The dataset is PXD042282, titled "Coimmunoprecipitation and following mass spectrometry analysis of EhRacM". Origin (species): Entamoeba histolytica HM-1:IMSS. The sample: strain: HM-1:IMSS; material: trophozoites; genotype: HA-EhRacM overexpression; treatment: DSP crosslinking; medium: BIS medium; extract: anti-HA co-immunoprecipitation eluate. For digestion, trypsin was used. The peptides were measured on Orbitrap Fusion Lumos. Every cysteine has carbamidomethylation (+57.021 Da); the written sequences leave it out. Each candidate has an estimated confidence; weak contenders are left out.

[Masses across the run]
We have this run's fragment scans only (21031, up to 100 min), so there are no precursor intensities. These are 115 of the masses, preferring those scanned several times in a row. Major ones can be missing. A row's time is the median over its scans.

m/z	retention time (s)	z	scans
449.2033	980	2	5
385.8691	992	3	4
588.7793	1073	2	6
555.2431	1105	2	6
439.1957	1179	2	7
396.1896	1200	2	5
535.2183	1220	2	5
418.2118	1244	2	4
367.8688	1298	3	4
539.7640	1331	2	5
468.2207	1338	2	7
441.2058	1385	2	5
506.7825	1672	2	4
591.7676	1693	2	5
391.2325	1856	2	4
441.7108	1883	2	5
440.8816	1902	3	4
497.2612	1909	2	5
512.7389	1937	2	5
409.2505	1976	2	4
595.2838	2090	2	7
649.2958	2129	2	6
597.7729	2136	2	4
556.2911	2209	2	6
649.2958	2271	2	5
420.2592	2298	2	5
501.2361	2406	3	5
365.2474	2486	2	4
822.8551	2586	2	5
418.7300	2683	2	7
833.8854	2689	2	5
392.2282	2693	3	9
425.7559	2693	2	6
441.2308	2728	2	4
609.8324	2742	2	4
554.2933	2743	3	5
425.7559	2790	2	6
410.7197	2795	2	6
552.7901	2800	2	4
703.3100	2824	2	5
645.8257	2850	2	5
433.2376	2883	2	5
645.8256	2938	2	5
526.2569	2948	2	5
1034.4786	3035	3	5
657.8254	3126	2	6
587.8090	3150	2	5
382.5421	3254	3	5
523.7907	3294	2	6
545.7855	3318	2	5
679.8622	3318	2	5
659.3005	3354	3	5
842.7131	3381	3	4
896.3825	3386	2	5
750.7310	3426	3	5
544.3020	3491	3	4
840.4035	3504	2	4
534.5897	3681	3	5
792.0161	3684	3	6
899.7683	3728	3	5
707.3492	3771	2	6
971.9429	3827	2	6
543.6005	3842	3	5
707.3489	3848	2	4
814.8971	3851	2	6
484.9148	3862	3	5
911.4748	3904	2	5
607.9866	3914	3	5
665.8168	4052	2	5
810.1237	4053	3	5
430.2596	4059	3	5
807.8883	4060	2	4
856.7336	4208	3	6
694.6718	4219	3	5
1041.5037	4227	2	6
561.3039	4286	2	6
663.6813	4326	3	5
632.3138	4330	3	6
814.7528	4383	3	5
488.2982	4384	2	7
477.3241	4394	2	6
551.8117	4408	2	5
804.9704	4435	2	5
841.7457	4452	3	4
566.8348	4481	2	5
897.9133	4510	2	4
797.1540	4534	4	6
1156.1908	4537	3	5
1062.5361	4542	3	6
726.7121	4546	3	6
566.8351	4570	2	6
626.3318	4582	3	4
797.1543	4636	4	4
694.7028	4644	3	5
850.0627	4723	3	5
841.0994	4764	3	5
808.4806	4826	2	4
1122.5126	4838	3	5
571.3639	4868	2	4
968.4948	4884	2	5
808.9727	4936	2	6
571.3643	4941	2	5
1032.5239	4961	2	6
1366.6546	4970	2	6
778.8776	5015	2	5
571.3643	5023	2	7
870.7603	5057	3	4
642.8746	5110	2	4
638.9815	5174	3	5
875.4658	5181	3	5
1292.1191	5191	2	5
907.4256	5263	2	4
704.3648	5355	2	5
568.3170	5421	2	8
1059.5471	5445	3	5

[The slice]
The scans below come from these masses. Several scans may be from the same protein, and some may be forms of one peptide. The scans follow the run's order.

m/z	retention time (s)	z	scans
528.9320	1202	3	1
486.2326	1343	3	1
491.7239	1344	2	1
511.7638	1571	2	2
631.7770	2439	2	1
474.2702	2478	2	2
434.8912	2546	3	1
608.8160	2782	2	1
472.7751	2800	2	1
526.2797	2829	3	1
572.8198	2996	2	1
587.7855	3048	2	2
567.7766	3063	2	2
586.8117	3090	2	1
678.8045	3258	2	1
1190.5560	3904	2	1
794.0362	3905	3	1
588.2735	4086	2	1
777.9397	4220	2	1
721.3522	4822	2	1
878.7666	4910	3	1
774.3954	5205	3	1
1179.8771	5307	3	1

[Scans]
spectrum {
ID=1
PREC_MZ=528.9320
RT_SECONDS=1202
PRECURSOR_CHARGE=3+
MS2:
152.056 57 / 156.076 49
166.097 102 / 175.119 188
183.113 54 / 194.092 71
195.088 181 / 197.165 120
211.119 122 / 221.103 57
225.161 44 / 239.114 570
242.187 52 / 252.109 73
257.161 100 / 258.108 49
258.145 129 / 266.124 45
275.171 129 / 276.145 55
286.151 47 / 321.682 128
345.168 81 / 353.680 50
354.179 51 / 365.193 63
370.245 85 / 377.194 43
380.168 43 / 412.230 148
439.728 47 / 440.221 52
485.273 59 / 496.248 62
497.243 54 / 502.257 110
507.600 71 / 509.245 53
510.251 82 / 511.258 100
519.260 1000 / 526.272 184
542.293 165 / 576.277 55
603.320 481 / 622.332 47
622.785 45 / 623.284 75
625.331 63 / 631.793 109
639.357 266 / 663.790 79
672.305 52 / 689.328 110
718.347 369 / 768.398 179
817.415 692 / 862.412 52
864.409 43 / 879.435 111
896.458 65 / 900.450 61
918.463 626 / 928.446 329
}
Explained peaks: 275.171 y_2 +QK, 412.230 y_3 +H, 526.272 y_4 +N, 639.357 y_5 +I, 768.398 y_6 +E, 896.458 y_7 +Q, 672.305 y_11++, 242.187 b_2 +KI, 370.245 b_3 +Q, 485.273 b_4 +D, 542.293 b_5 +G, 689.328 b_6 +M(+15.99), 345.168 b_6++, 257.161 y_2-H2O, 258.145 y_2-NH3, 509.245 y_4-NH3, 622.332 y_5-NH3, 879.435 y_7-NH3, 439.728 y_7-H2O++, 440.221 y_7-NH3++, 663.790 y_11-NH3++, 225.161 b_2-NH3, 625.331 b_6-CH4SO, 507.600 p-CH4SO+++, 365.193 internal INH, 380.168 internal NHQ
Peptide: KIQDGM(+15.99)QEINHQK
Confidence: secure, 99%
Protein: RhoGAP domain containing protein (EHI_182930, C4LV70)
Likely co-fragmented peptide: HTVDGGSLNR/2 at m/z 528.27, with 175.119 y_1, 239.114 b_2, 603.320 y_6, 718.347 y_7, 817.415 y_8, 918.463 y_9

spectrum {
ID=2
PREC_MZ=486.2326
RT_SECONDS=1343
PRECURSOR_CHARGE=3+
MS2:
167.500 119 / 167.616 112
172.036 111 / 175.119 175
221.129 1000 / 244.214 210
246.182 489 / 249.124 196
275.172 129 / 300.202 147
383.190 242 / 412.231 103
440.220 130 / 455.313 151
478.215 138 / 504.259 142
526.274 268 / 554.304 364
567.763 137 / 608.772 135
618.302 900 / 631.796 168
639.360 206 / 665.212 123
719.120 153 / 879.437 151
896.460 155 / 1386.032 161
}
Relative to scan 1, this peptide measures about 128.10 Da lighter. The peaks in common include that scan's y_2, y_3, y_4, y_5 and y_7.
Explained peaks: 275.172 y_2 +QK, 412.231 y_3 +H, 526.274 y_4 +N, 639.360 y_5 +I, 896.460 y_7 +QE, 879.437 y_7-NH3, 440.220 y_7-NH3++
Peptide: IQDGM(+15.99)QEINHQK
Confidence: probable, 90%
Protein: RhoGAP domain containing protein (EHI_182930, C4LV70)

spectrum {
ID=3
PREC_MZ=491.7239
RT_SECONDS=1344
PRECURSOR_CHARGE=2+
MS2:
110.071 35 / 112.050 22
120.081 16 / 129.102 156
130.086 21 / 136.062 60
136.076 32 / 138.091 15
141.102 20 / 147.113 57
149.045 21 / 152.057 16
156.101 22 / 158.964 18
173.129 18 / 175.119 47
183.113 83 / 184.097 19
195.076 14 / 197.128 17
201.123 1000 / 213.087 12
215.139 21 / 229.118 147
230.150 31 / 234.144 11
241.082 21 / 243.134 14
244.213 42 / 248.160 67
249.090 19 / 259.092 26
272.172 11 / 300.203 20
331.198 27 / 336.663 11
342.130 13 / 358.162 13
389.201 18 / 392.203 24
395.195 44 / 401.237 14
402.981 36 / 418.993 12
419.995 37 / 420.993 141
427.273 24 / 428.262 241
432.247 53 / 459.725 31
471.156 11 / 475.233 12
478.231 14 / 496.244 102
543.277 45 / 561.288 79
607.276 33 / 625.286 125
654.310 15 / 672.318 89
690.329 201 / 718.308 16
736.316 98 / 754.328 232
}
Explained peaks: 147.113 y_1 +K, 248.160 y_2 +T, 395.195 y_3 +M(+15.99), 496.244 y_4 +T, 625.286 y_5 +E, 754.328 y_6 +E, 229.118 b_2 +DL, 358.162 b_3 +E, 129.102 y_1-H2O, 130.086 y_1-NH3, 230.150 y_2-H2O, 331.198 y_3-CH4SO, 432.247 y_4-CH4SO, 478.231 y_4-H2O, 561.288 y_5-CH4SO, 607.276 y_5-H2O, 690.329 y_6-CH4SO, 736.316 y_6-H2O, 201.123 a_2, 459.725 p-CH4SO++, 215.139 internal LE-CO, 241.082 internal EE-H2O, 243.134 internal LE, 249.090 internal TM(+15.99), 259.092 internal EE
Peptide: DLEETM(+15.99)TK
Confidence: secure, 99%
Protein: RhoGAP domain containing protein (EHI_182930, C4LV70)

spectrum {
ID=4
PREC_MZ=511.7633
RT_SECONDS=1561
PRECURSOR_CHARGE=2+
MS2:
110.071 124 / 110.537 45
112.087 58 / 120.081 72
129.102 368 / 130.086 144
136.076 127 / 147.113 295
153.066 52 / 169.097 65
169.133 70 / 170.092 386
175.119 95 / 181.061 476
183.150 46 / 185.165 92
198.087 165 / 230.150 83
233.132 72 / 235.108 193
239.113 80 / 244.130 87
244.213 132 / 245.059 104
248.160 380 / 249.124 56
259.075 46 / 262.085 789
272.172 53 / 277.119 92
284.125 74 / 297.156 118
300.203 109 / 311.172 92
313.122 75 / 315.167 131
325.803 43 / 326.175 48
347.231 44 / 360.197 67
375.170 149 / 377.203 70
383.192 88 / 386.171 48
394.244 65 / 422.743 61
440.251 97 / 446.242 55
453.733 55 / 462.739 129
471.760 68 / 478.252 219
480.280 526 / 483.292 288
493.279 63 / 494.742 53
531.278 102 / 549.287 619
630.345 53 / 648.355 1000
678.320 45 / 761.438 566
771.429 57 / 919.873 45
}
Explained peaks: 147.113 y_1 +K, 248.160 y_2 +T, 377.203 y_3 +E, 478.252 y_4 +T, 549.287 y_5 +A, 648.355 y_6 +V, 761.438 y_7 +I, 262.085 b_2 +NM(+15.99), 375.170 b_3 +I, 129.102 y_1-H2O, 130.086 y_1-NH3, 230.150 y_2-H2O, 531.278 y_5-H2O, 630.345 y_6-H2O, 198.087 b_2-CH4SO, 245.059 b_2-NH3, 311.172 b_3-CH4SO, 360.197 internal M(+15.99)IV
Peptide: NM(+15.99)IVATETK
Confidence: secure, 99%
Protein: RhoGAP domain containing protein (EHI_182930, C4LV70)

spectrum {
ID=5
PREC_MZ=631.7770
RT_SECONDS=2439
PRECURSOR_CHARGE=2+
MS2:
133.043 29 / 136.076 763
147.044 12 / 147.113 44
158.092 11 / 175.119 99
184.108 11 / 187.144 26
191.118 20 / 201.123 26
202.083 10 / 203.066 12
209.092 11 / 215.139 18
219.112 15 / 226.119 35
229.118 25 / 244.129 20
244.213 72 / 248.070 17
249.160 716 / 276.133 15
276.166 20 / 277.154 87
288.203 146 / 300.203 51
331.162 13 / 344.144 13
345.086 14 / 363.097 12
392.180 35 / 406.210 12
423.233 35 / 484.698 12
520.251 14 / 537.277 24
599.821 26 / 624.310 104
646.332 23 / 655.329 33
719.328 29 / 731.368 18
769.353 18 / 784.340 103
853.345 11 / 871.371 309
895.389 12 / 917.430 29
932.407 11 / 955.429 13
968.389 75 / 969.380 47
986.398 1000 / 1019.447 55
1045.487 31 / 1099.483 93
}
Explained peaks: 175.119 y_1 +R, 276.166 y_2 +T, 423.233 y_3 +F, 537.277 y_4 +N, 624.310 y_5 +S, 784.340 y_6 +C, 871.371 y_7 +S, 986.398 y_8 +D, 1099.483 y_9 +I, 277.154 b_2 +YI, 392.180 b_3 +D, 158.092 y_1-NH3, 406.210 y_3-NH3, 520.251 y_4-NH3, 968.389 y_8-H2O, 484.698 y_8-H2O++, 969.380 b_8-H2O, 249.160 a_2, 201.123 internal ID-CO, 202.083 internal SN, 203.066 internal DS, 229.118 internal ID, 248.070 internal SC, 345.086 internal DSC-H2O, 363.097 internal DSC, 133.043 immonium C(cam), 136.076 immonium Y
Peptide: YIDSCSNFTR
Confidence: secure, 99%
Protein: RhoGAP domain containing protein (EHI_182930, C4LV70)

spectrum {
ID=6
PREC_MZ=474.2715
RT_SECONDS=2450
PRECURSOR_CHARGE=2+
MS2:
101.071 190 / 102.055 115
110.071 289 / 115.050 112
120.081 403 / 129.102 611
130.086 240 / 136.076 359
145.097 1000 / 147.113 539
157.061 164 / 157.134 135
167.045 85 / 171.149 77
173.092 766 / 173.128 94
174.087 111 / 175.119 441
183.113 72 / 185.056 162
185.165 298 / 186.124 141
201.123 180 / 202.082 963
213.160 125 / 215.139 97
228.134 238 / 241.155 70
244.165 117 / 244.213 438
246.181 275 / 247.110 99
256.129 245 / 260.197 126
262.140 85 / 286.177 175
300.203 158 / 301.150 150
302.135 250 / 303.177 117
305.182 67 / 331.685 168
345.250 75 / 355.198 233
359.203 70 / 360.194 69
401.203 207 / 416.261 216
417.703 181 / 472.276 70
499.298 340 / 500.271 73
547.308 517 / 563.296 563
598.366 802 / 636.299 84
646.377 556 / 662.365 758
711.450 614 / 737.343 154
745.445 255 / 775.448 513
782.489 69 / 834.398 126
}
Explained peaks: 175.119 y_1 +R, 303.177 y_2 +Q, 416.261 y_3 +I, 563.296 y_4 +M(+15.99), 662.365 y_5 +V, 331.685 y_5++, 775.448 y_6 +I, 173.092 b_2 +TA, 286.177 b_3 +I, 499.298 y_4-CH4SO, 598.366 y_5-CH4SO, 711.450 y_6-CH4SO, 782.489 y_7-CH4SO, 145.097 a_2, 360.194 internal IVM(+15.99), 101.071 immonium Q
Peptide: TAIVM(+15.99)IQR
Confidence: secure, 99%
Protein: RhoGAP domain containing protein (EHI_182930, C4LV70)
Likely co-fragmented peptide: SNVVSDVVK/2 at m/z 473.76, with 147.113 y_1, 202.082 b_2, 246.181 y_2, 301.150 b_3, 345.250 y_3, 547.308 y_5, 646.377 y_6, 745.445 y_7

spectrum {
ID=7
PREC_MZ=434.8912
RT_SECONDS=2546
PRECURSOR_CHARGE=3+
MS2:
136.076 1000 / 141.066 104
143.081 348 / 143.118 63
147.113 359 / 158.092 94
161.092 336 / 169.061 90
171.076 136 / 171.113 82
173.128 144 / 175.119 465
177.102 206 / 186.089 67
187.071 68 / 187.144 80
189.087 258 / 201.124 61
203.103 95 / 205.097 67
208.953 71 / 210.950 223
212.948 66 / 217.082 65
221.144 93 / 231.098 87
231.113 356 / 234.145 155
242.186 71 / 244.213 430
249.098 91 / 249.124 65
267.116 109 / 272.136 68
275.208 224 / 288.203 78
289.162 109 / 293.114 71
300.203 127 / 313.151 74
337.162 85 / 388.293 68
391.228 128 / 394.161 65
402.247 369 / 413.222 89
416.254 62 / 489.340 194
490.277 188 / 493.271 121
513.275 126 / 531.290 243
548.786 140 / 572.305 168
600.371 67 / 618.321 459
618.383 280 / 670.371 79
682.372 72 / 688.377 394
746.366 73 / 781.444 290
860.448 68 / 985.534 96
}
Explained peaks: 147.113 y_1 +K, 275.208 y_2 +K, 388.293 y_3 +I, 489.340 y_4 +T, 618.383 y_5 +E, 781.444 y_6 +Y, 391.228 y_6++, 985.534 y_8 +GF, 493.271 y_8++, 189.087 b_2 +ST, 600.371 y_5-H2O, 548.786 y_9-H2O++, 171.076 b_2-H2O, 161.092 a_2, 394.161 internal YET, 136.076 immonium Y
Peptide: STEGFYETIKK
Confidence: secure, 99%
Protein: RhoGAP domain containing protein (EHI_182930, C4LV70)

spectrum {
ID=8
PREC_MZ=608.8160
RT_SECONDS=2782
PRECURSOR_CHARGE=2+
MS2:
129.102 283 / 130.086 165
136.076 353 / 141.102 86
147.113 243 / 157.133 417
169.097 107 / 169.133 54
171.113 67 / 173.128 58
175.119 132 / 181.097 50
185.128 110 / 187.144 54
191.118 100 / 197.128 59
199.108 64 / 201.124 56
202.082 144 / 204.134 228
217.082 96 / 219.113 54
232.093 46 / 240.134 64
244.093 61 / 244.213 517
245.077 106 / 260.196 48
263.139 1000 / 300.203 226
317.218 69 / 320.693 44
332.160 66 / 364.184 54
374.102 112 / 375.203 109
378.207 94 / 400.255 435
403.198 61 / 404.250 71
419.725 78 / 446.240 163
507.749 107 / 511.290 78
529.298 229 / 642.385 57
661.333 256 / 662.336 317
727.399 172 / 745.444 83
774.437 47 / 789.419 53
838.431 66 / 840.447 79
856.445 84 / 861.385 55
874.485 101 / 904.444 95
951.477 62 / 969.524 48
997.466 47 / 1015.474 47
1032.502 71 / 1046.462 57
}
Explained peaks: 147.113 y_1 +K, 204.134 y_2 +G, 400.255 y_4 +PV, 529.298 y_5 +E, 642.385 y_6 +L, 789.419 y_7 +M(+15.99), 904.444 y_8 +D, 1032.502 y_9 +Q, 185.128 b_2 +AI, 129.102 y_1-H2O, 130.086 y_1-NH3, 511.290 y_5-H2O, 840.447 y_8-CH4SO, 1015.474 y_9-NH3, 507.749 y_9-H2O++, 157.133 a_2
Peptide: AIQDM(+15.99)LEPVGK
Confidence: secure, 99%
Protein: RhoGAP domain containing protein (EHI_182930, C4LV70)

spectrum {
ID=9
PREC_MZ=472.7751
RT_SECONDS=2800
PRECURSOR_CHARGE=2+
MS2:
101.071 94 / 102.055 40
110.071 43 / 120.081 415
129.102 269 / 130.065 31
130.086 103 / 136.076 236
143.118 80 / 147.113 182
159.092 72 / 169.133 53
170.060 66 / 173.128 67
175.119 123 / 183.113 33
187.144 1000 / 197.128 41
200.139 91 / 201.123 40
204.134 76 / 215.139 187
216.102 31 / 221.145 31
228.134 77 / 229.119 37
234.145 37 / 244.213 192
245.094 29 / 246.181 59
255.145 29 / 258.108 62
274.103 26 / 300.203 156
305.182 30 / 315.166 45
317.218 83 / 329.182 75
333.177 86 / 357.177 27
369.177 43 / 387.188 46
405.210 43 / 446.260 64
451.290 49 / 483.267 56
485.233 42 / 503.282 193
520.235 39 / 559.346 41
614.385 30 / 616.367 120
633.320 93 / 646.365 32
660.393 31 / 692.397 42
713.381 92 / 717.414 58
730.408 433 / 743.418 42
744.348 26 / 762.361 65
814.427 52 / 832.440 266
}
Explained peaks: 147.113 y_1 +K, 246.181 y_2 +V, 317.218 y_3 +A, 446.260 y_4 +E, 503.282 y_5 +G, 616.367 y_6 +I, 730.408 y_7 +N, 215.139 b_2 +TL, 329.182 b_3 +N, 129.102 y_1-H2O, 130.086 y_1-NH3, 713.381 y_7-NH3, 197.128 b_2-H2O, 187.144 a_2, 200.139 internal LN-CO, 228.134 internal LN, 258.108 internal GEA, 357.177 internal GEAV, 102.055 immonium E
Peptide: TLNIGEAVK
Confidence: secure, 99%
Protein: RhoGAP domain containing protein (EHI_182930, C4LV70)

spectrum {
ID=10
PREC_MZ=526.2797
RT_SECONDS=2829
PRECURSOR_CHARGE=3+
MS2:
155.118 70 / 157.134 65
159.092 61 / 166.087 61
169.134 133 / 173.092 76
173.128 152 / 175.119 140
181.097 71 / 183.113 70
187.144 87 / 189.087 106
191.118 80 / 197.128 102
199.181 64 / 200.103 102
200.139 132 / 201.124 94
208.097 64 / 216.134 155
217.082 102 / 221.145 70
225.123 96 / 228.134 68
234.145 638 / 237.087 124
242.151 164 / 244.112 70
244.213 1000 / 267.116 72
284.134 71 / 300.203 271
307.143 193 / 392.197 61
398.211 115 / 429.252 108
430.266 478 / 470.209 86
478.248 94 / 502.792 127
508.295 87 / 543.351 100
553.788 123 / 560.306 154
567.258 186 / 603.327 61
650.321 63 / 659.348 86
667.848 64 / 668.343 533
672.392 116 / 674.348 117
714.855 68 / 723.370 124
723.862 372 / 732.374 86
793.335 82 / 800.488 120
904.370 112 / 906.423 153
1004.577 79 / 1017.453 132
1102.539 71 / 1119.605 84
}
Explained peaks: 234.145 y_2 +SK, 430.266 y_4 +PV, 543.351 y_5 +I, 672.392 y_6 +E, 800.488 y_7 +K, 1004.577 y_9 +GF, 502.792 y_9++, 1119.605 y_10 +D, 560.306 y_10++, 668.343 y_12++ +SE, 732.374 y_13++ +Q, 242.151 b_2 +IQ, 216.134 y_2-H2O, 723.370 y_13-H2O++, 723.862 y_13-NH3++, 225.123 b_2-NH3, 1017.453 b_9-NH3, 169.134 internal PV-CO, 189.087 internal SE-CO, 197.128 internal PV, 217.082 internal SE
Peptide: IQSEDGFKEIPVSK
Confidence: secure, 99%
Protein: RhoGAP domain containing protein (EHI_182930, C4LV70)

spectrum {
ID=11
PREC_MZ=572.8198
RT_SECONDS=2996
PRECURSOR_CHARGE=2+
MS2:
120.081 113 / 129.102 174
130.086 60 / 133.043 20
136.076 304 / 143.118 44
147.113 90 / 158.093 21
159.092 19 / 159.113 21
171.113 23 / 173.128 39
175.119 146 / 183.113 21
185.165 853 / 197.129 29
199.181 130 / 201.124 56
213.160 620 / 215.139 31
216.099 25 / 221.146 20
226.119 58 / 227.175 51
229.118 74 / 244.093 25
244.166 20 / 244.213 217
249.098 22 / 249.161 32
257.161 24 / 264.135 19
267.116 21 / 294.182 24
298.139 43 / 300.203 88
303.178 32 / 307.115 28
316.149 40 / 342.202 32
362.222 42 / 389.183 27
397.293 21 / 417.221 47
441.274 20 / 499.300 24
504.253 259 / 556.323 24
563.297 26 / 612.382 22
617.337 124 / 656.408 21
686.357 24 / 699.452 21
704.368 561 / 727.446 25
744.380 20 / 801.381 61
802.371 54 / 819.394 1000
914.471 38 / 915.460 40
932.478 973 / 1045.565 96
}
Explained peaks: 175.119 y_1 +R, 303.178 y_2 +Q, 417.221 y_3 +N, 504.253 y_4 +S, 617.337 y_5 +L, 704.368 y_6 +S, 819.394 y_7 +D, 932.478 y_8 +I, 1045.565 y_9 +L, 213.160 b_2 +VL, 441.274 b_4 +ID, 158.093 y_1-NH3, 686.357 y_6-H2O, 801.381 y_7-H2O, 802.371 y_7-NH3, 914.471 y_8-H2O, 915.460 y_8-NH3, 185.165 a_2, 173.128 internal SL-CO, 183.113 internal SL-H2O, 199.181 internal LI-CO, 201.124 internal SL, 227.175 internal LI, 229.118 internal ID, 298.139 internal IDS-H2O, 316.149 internal IDS, 342.202 internal LID
Peptide: VLIDSLSNQR
Confidence: secure, 99%
Protein: RhoGAP domain containing protein (EHI_182930, C4LV70)

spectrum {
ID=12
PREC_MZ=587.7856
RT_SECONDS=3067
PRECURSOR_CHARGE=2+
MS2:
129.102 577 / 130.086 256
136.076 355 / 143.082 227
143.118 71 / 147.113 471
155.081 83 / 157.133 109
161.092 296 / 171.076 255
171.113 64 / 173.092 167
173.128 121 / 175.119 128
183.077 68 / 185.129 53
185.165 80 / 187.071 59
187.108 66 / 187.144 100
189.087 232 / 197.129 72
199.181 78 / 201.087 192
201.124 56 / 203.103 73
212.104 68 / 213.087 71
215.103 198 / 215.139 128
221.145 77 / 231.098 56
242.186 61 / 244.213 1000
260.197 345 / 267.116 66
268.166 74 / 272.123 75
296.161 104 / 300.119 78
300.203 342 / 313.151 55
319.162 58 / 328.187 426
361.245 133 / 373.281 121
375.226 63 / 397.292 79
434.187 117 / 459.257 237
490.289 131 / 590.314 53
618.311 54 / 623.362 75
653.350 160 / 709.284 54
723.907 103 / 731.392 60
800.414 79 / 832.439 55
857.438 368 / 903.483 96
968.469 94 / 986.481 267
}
Compared with scan 7, this peptide measures about 128.10 Da lighter. Recurring here: that scan's b_2 and y_1. Moved by the same mass: that scan's y_3 to 260.197 (y_2 here), y_4 to 361.245 (y_3 here), y_5 to 490.289 (y_4 here), y_6 to 653.350 (y_5 here), y_8 to 857.438 (y_7 here).
Explained peaks: 147.113 y_1 +K, 260.197 y_2 +I, 361.245 y_3 +T, 490.289 y_4 +E, 653.350 y_5 +Y, 800.414 y_6 +F, 857.438 y_7 +G, 986.481 y_8 +E, 189.087 b_2 +ST, 129.102 y_1-H2O, 130.086 y_1-NH3, 242.186 y_2-H2O, 968.469 y_8-H2O, 171.076 b_2-H2O, 300.119 b_3-H2O, 161.092 a_2, 136.076 immonium Y
Peptide: STEGFYETIK
Confidence: secure, 99%
Protein: RhoGAP domain containing protein (EHI_182930, C4LV70)

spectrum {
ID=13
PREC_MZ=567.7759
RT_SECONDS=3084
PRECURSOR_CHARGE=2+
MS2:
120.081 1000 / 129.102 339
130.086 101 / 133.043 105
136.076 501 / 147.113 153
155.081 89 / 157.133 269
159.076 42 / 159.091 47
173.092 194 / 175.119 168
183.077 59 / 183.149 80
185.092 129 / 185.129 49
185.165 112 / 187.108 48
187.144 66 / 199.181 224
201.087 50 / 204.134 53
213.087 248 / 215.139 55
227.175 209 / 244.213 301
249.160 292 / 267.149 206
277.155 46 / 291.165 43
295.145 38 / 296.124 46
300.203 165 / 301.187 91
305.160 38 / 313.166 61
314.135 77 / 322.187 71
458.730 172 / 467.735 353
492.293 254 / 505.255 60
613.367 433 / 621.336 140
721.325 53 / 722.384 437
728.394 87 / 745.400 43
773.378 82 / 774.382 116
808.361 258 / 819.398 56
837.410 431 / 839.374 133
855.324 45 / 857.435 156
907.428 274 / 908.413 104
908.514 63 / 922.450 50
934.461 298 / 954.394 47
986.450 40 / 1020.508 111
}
Explained peaks: 175.119 y_1 +R, 322.187 y_2 +F, 492.293 y_4 +GI, 621.336 y_5 +E, 722.384 y_6 +T, 837.410 y_7 +D, 934.461 y_8 +P, 467.735 y_8++, 201.087 b_2 +EA, 305.160 y_2-NH3, 819.398 y_7-H2O, 458.730 y_8-H2O++, 183.077 b_2-H2O, 173.092 a_2, 296.124 internal PDT-H2O, 314.135 internal PDT, 120.081 immonium F
Peptide: EAPDTEGIFR
Confidence: secure, 99%
Protein: RhoGAP domain containing protein (EHI_182930, C4LV70)

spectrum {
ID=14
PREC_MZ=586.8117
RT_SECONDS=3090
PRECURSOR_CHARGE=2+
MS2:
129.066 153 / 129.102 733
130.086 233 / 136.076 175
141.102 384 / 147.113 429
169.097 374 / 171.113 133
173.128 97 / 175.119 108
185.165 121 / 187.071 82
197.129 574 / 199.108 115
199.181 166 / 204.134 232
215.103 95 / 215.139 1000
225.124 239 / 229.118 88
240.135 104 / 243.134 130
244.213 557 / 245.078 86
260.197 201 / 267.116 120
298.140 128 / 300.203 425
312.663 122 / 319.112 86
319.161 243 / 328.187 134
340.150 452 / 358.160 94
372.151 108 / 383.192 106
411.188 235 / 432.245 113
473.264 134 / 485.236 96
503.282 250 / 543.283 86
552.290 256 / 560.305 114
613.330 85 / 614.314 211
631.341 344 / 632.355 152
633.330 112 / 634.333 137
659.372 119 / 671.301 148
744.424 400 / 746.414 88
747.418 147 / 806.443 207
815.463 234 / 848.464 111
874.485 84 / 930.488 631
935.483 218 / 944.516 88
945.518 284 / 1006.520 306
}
Explained peaks: 147.113 y_1 +K, 260.197 y_2 +I, 503.282 y_4 +NE, 631.341 y_5 +Q, 744.424 y_6 +L, 815.463 y_7 +A, 930.488 y_8 +D, 243.134 b_2 +EI, 358.160 b_3 +D, 129.102 y_1-H2O, 130.086 y_1-NH3, 613.330 y_5-H2O, 614.314 y_5-NH3, 225.124 b_2-H2O, 340.150 b_3-H2O, 411.188 b_4-H2O, 215.139 a_2, 372.151 internal QNE, 485.236 internal LQNE
Peptide: EIDALQNEIK
Confidence: secure, 99%
Protein: RhoGAP domain containing protein (EHI_182930, C4LV70)
Likely co-fragmented peptide: APAEFVQIDGK/2 at m/z 587.81, with 169.097 b_2, 204.134 y_2, 240.135 b_3, 319.161 y_3, 432.245 y_4, 560.305 y_5, 659.372 y_6, 806.443 y_7, 935.483 y_8, 1006.520 y_9

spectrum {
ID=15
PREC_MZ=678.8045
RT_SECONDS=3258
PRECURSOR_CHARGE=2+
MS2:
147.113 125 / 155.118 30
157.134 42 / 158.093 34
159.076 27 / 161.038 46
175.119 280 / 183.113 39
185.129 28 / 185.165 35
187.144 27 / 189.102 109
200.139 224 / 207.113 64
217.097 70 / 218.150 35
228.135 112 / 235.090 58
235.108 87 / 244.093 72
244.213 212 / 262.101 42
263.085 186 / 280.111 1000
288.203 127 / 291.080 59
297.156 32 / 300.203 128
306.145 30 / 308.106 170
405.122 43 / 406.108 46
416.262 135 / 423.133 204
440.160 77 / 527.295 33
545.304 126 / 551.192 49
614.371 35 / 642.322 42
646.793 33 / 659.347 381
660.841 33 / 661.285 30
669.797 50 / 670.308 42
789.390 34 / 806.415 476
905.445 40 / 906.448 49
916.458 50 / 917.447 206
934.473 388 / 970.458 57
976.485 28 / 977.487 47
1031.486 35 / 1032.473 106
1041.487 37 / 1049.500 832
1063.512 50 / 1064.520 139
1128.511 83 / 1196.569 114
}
Explained peaks: 175.119 y_1 +R, 288.203 y_2 +I, 416.262 y_3 +Q, 545.304 y_4 +E, 659.347 y_5 +N, 806.415 y_6 +F, 934.473 y_7 +Q, 1049.500 y_8 +D, 1196.569 y_9 +F, 308.106 b_2 +CF, 423.133 b_3 +D, 551.192 b_4 +Q, 158.093 y_1-NH3, 527.295 y_4-H2O, 642.322 y_5-NH3, 789.390 y_6-NH3, 916.458 y_7-H2O, 917.447 y_7-NH3, 1031.486 y_8-H2O, 1032.473 y_8-NH3, 405.122 b_3-H2O, 280.111 a_2, 669.797 p-H2O++, 244.093 internal DQ
Peptide: CFDQFNEQIR
Confidence: secure, 99%
Protein: RhoGAP domain containing protein (EHI_182930, C4LV70)

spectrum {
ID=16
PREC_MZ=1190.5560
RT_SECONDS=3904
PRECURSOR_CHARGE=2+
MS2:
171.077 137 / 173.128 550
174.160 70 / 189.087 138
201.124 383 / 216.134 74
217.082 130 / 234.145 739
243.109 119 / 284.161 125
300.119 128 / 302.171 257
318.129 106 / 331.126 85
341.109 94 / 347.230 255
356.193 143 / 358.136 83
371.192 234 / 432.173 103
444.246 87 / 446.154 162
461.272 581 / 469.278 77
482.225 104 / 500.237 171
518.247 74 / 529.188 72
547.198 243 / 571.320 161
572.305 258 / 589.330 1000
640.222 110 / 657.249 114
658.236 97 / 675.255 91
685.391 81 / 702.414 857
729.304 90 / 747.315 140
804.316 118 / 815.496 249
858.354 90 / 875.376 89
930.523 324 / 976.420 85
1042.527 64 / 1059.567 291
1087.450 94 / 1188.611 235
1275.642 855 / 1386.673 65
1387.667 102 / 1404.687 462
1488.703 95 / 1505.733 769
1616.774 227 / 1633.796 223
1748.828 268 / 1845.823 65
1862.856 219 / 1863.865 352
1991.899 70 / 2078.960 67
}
Explained peaks: 234.145 y_2 +SK, 347.230 y_3 +I, 461.272 y_4 +N, 589.330 y_5 +Q, 702.414 y_6 +I, 815.496 y_7 +I, 930.523 y_8 +D, 1059.567 y_9 +E, 1188.611 y_10 +E, 1275.642 y_11 +S, 1404.687 y_12 +E, 1505.733 y_13 +T, 1633.796 y_14 +Q, 1748.828 y_15 +D, 1862.856 y_16 +N, 1991.899 y_17 +E, 201.124 b_2 +SI, 302.171 b_3 +T, 518.247 b_5 +SE, 747.315 b_7 +ND, 875.376 b_8 +Q, 976.420 b_9 +T, 216.134 y_2-H2O, 444.246 y_4-NH3, 571.320 y_5-H2O, 572.305 y_5-NH3, 685.391 y_6-NH3, 1386.673 y_12-H2O, 1387.667 y_12-NH3, 1488.703 y_13-NH3, 1616.774 y_14-NH3, 1845.823 y_16-NH3, 284.161 b_3-H2O, 371.192 b_4-H2O, 500.237 b_5-H2O, 729.304 b_7-H2O, 858.354 b_8-NH3, 1087.450 b_10-H2O, 173.128 a_2, 171.077 internal TS-H2O, 189.087 internal TS, 217.082 internal SE, 243.109 internal QN, 300.119 internal TSE-H2O, 318.129 internal TSE, 331.126 internal SEN, 356.193 internal IQN, 358.136 internal NDQ, 432.173 internal TSEN, 446.154 internal SEND, 469.278 internal IIQN, 1863.865 y_16 isotope
Peptide: SITSENDQTESEEDIIQNISK
Confidence: secure, 99%
Protein: RhoGAP domain containing protein (EHI_182930, C4LV70)

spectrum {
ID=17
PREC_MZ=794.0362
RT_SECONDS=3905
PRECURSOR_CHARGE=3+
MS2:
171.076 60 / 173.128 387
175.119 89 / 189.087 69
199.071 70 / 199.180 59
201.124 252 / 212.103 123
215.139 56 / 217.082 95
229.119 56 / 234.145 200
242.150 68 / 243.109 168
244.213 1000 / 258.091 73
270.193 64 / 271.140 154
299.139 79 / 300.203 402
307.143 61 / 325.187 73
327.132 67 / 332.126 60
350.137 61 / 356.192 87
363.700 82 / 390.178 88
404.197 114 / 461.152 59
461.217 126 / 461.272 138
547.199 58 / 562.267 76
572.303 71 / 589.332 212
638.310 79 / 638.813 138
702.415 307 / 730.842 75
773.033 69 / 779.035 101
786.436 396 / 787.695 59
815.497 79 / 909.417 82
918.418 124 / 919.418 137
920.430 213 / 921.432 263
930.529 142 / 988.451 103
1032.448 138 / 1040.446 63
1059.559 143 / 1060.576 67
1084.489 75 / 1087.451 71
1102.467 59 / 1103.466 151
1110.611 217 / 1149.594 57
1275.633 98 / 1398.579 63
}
Same neutral mass as scan 16, at another charge and at about the same time. Recurring here: that scan's y_2, y_4, y_5, y_6, y_7, y_8, y_9 and y_11.
Explained peaks: 234.145 y_2 +SK, 461.272 y_4 +NI, 589.332 y_5 +Q, 702.415 y_6 +I, 815.497 y_7 +I, 930.529 y_8 +D, 1059.559 y_9 +E, 1275.633 y_11 +SE, 201.124 b_2 +SI, 572.303 y_5-NH3, 1087.451 b_10-H2O, 173.128 a_2, 356.192 internal IQN, 461.152 internal SEED
Peptide: SITSENDQTESEEDIIQNISK
Confidence: probable, 90%
Protein: RhoGAP domain containing protein (EHI_182930, C4LV70)

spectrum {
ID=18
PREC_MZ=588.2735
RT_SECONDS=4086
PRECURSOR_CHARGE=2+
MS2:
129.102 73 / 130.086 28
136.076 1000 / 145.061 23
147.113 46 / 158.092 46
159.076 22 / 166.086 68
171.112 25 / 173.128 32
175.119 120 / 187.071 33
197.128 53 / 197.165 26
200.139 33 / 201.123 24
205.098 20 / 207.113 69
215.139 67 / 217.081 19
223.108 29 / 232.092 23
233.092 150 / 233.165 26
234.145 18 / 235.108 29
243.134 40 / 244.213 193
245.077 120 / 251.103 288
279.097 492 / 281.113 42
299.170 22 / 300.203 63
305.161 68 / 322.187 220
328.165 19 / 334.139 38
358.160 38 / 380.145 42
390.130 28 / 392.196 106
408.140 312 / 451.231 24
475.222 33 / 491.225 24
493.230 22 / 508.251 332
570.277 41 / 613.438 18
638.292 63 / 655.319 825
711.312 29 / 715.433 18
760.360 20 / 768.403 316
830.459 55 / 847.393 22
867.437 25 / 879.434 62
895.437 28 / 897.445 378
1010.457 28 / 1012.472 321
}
Explained peaks: 175.119 y_1 +R, 322.187 y_2 +F, 451.231 y_3 +E, 508.251 y_4 +G, 655.319 y_5 +F, 328.165 y_5++, 768.403 y_6 +I, 897.445 y_7 +E, 1012.472 y_8 +D, 279.097 b_2 +YD, 408.140 b_3 +E, 158.092 y_1-NH3, 305.161 y_2-NH3, 491.225 y_4-NH3, 638.292 y_5-NH3, 879.434 y_7-H2O, 390.130 b_3-H2O, 251.103 a_2, 380.145 a_3, 159.076 internal GE-CO, 187.071 internal GE, 205.098 internal FG, 215.139 internal EI-CO, 217.081 internal DE-CO, 243.134 internal EI, 245.077 internal DE, 334.139 internal FGE, 358.160 internal DEI, 136.076 immonium Y
Peptide: YDEIFGEFR
Confidence: secure, 99%
Protein: RhoGAP domain containing protein (EHI_182930, C4LV70)

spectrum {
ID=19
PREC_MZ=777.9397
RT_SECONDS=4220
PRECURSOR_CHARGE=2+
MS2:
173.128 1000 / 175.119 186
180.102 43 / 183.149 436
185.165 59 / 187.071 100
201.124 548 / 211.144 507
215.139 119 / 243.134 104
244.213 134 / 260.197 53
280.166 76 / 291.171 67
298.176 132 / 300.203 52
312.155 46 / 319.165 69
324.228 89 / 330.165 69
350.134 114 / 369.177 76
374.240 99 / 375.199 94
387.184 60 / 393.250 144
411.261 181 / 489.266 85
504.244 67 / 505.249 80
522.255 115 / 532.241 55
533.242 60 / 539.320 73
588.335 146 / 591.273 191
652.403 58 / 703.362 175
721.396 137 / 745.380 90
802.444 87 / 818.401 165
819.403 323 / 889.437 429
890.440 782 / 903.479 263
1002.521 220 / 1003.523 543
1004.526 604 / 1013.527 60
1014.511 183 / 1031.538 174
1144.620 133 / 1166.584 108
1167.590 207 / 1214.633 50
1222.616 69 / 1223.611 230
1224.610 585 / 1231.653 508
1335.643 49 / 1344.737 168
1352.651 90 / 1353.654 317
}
Explained peaks: 260.197 y_2 +IK, 374.240 y_3 +N, 489.266 y_4 +D, 588.335 y_5 +V, 703.362 y_6 +D, 903.479 y_8 +TV, 1031.538 y_9 +Q, 1144.620 y_10 +L, 1231.653 y_11 +S, 1344.737 y_12 +I, 721.396 y_13++ +P, 211.144 b_2 +LP, 324.228 b_3 +I, 411.261 b_4 +S, 652.403 b_6 +LQ, 1013.527 y_9-H2O, 1014.511 y_9-NH3, 1214.633 y_11-NH3, 393.250 b_4-H2O, 183.149 a_2, 280.166 internal PIS-H2O, 298.176 internal PIS, 539.320 internal PISLQ
Peptide: LPISLQTVDVDNIK
Confidence: secure, 99%
Protein: RhoGAP domain containing protein (EHI_182930, C4LV70)
Likely co-fragmented peptide: SLEGYIANISEAER/2 at m/z 776.39, with 175.119 y_1, 201.124 b_2, 330.165 b_3, 375.199 y_3, 504.244 y_4, 591.273 y_5, 818.401 y_7, 889.437 y_8, 1002.521 y_9

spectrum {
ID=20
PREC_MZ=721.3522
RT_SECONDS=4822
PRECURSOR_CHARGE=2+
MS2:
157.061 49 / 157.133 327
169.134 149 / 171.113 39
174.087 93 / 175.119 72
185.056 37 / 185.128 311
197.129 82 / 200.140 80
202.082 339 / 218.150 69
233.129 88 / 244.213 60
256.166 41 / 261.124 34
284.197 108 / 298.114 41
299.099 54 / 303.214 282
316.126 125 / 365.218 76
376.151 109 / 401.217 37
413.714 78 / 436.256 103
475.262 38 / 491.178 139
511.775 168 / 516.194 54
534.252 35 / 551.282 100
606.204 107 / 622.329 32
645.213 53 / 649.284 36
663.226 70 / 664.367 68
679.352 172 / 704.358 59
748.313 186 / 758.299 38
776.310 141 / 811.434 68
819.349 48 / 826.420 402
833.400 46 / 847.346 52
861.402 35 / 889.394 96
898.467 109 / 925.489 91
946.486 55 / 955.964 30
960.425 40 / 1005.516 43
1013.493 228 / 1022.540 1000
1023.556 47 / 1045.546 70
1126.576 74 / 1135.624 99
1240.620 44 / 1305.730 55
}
Explained peaks: 218.150 y_2 +AK, 365.218 y_3 +F, 436.256 y_4 +A, 551.282 y_5 +D, 664.367 y_6 +I, 811.434 y_7 +F, 898.467 y_8 +S, 1013.493 y_9 +D, 1126.576 y_10 +I, 1240.620 y_11 +N, 202.082 b_2 +NS, 316.126 b_3 +N, 200.140 y_2-H2O, 534.252 y_5-NH3, 185.056 b_2-NH3, 298.114 b_3-H2O, 299.099 b_3-NH3, 174.087 a_2
Peptide: NSNIDSFIDAFAK
Confidence: secure, 99%
Protein: RhoGAP domain containing protein (EHI_182930, C4LV70)

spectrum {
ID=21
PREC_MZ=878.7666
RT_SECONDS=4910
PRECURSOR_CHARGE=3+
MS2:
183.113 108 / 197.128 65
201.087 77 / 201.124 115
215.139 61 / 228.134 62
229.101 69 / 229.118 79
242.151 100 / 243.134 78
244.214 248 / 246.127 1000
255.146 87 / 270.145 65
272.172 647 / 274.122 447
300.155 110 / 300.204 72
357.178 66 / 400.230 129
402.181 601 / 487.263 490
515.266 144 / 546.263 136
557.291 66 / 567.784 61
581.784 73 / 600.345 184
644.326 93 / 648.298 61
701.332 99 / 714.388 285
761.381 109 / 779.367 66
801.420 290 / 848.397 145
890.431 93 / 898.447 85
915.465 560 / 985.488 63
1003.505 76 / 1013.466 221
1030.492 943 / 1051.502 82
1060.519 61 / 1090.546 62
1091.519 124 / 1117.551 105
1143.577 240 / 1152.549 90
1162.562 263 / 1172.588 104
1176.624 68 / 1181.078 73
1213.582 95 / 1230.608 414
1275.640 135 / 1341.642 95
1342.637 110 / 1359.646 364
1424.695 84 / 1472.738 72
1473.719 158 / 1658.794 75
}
Explained peaks: 272.172 y_2 +PR, 400.230 y_3 +Q, 487.263 y_4 +S, 600.345 y_5 +L, 714.388 y_6 +N, 801.420 y_7 +S, 915.465 y_8 +N, 1030.492 y_9 +D, 1143.577 y_10 +I, 1230.608 y_11 +S, 1359.646 y_12 +E, 1472.738 y_13 +I, 1658.794 y_15 +DA, 1060.519 y_19++, 1181.078 y_21++ +QI, 274.122 b_2 +CL, 402.181 b_3 +Q, 515.266 b_4 +I, 701.332 b_6 +DA, 848.397 b_7 +F, 1091.519 b_9 +KD, 546.263 b_9++, 1162.562 b_10 +A, 581.784 b_10++, 1275.640 b_11 +I, 255.146 y_2-NH3, 898.447 y_8-NH3, 1013.466 y_9-NH3, 1213.582 y_11-NH3, 1341.642 y_12-H2O, 1342.637 y_12-NH3, 1051.502 y_19-H2O++, 1172.588 y_21-NH3++, 1473.719 b_13-H2O, 246.127 a_2, 183.113 internal SI-H2O, 201.124 internal SI, 215.139 internal IE-CO, 228.134 internal NL, 229.118 internal ID, 242.151 internal LQ, 243.134 internal IE, 300.155 internal IDA, 357.178 internal QID
Peptide: CLQIDAFKDAIESIDNSNLSQPR
Confidence: secure, 99%
Protein: RhoGAP domain containing protein (EHI_182930, C4LV70)

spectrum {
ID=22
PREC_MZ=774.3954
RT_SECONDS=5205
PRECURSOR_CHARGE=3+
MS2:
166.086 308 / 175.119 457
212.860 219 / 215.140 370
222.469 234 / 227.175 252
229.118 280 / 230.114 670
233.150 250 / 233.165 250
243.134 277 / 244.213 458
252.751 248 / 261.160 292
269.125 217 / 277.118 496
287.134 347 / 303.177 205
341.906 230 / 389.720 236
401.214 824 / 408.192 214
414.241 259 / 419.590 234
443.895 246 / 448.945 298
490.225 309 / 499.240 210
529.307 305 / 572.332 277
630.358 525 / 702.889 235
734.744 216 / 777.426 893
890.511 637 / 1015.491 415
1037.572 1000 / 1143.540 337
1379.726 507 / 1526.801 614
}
Explained peaks: 175.119 y_1 +R, 401.214 y_3 +PE, 529.307 y_4 +K, 630.358 y_5 +T, 777.426 y_6 +F, 890.511 y_7 +I, 1037.572 y_8 +F, 1379.726 y_11 +NDI, 1526.801 y_12 +F, 230.114 b_2 +TQ, 287.134 b_3 +G, 269.125 b_3-H2O, 229.118 internal DI, 233.165 internal FL-CO, 261.160 internal FL
Peptide: TQGTM(+15.99)FLFNDIFIFTKPER
Confidence: secure, 99%
Protein: RhoGAP domain containing protein (EHI_182930, C4LV70)

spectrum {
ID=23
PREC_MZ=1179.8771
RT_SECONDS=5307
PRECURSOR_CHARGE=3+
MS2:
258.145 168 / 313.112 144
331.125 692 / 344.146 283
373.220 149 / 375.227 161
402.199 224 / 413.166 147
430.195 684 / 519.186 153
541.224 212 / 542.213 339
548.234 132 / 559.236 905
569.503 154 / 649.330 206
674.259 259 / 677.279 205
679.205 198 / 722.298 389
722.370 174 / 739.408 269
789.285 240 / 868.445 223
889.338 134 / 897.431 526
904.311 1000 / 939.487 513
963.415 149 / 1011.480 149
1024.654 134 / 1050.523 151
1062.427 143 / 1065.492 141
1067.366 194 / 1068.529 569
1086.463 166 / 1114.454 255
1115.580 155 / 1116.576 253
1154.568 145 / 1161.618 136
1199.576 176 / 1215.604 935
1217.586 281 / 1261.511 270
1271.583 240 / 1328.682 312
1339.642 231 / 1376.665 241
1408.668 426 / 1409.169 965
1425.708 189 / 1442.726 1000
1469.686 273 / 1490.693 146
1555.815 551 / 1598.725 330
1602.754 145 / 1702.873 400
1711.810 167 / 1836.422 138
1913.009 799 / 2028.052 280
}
Explained peaks: 375.227 y_3 +VEK, 739.408 y_6 +NHL, 868.445 y_7 +E, 939.487 y_8 +A, 1068.529 y_9 +E, 1215.604 y_10 +F, 1328.682 y_11 +I, 1442.726 y_12 +N, 1555.815 y_13 +I, 1702.873 y_14 +F, 1913.009 y_16 +PL, 2028.052 y_17 +D, 1408.668 y_23++, 331.125 b_3 +NTD, 430.195 b_4 +V, 559.236 b_5 +E, 722.298 b_6 +Y, 258.145 y_2-H2O, 722.370 y_6-NH3, 1050.523 y_9-H2O, 1425.708 y_12-NH3, 1376.665 y_23-CH4SO++, 313.112 b_3-H2O, 413.166 b_4-NH3, 541.224 b_5-H2O, 542.213 b_5-NH3, 402.199 a_4, 344.146 internal DVE, 674.259 internal PQWM(+15.99)D, 789.285 internal PQWM(+15.99)DD, 1409.169 y_23++ isotope
Peptide: NTDVEYPQWM(+15.99)DDDPLFINIFEAENHLVEK
Confidence: secure, 99%
Protein: RhoGAP domain containing protein (EHI_182930, C4LV70)

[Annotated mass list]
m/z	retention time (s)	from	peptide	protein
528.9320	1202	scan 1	KIQDGM(+15.99)QEINHQK	RhoGAP domain containing protein (C4LV70)
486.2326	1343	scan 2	IQDGM(+15.99)QEINHQK	RhoGAP domain containing protein (C4LV70)
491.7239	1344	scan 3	DLEETM(+15.99)TK	RhoGAP domain containing protein (C4LV70)
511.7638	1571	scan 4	NM(+15.99)IVATETK	RhoGAP domain containing protein (C4LV70)
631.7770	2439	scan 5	YIDSCSNFTR	RhoGAP domain containing protein (C4LV70)
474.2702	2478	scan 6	TAIVM(+15.99)IQR	RhoGAP domain containing protein (C4LV70)
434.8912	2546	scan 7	STEGFYETIKK	RhoGAP domain containing protein (C4LV70)
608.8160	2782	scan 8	AIQDM(+15.99)LEPVGK	RhoGAP domain containing protein (C4LV70)
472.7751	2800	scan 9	TLNIGEAVK	RhoGAP domain containing protein (C4LV70)
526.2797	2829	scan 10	IQSEDGFKEIPVSK	RhoGAP domain containing protein (C4LV70)
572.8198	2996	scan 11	VLIDSLSNQR	RhoGAP domain containing protein (C4LV70)
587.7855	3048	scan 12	STEGFYETIK	RhoGAP domain containing protein (C4LV70)
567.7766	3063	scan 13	EAPDTEGIFR	RhoGAP domain containing protein (C4LV70)
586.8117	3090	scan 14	EIDALQNEIK	RhoGAP domain containing protein (C4LV70)
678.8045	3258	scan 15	CFDQFNEQIR	RhoGAP domain containing protein (C4LV70)
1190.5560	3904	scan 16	SITSENDQTESEEDIIQNISK	RhoGAP domain containing protein (C4LV70)
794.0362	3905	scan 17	SITSENDQTESEEDIIQNISK	RhoGAP domain containing protein (C4LV70)
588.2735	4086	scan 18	YDEIFGEFR	RhoGAP domain containing protein (C4LV70)
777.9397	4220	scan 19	LPISLQTVDVDNIK	RhoGAP domain containing protein (C4LV70)
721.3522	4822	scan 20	NSNIDSFIDAFAK	RhoGAP domain containing protein (C4LV70)
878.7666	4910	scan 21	CLQIDAFKDAIESIDNSNLSQPR	RhoGAP domain containing protein (C4LV70)
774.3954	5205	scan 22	TQGTM(+15.99)FLFNDIFIFTKPER	RhoGAP domain containing protein (C4LV70)
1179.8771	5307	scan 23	NTDVEYPQWM(+15.99)DDDPLFINIFEAENHLVEK	RhoGAP domain containing protein (C4LV70)

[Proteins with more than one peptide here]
- Scans 1, 2, 3, 4, 5, 6, 7, 8, 9, 10, 11, 12, 13, 14, 15, 16, 17, 18, 19, 20, 21, 22 and 23: 22 peptides of RhoGAP domain containing protein (EHI_182930, C4LV70). These scans cover residues 63-93, 111-120, 158-188, 291-328, 379-391, 417-439, 530-548, 644-653, 660-667, 699-723, 778-794, 800-812, 818-831 and 894-902 of its 934 residues.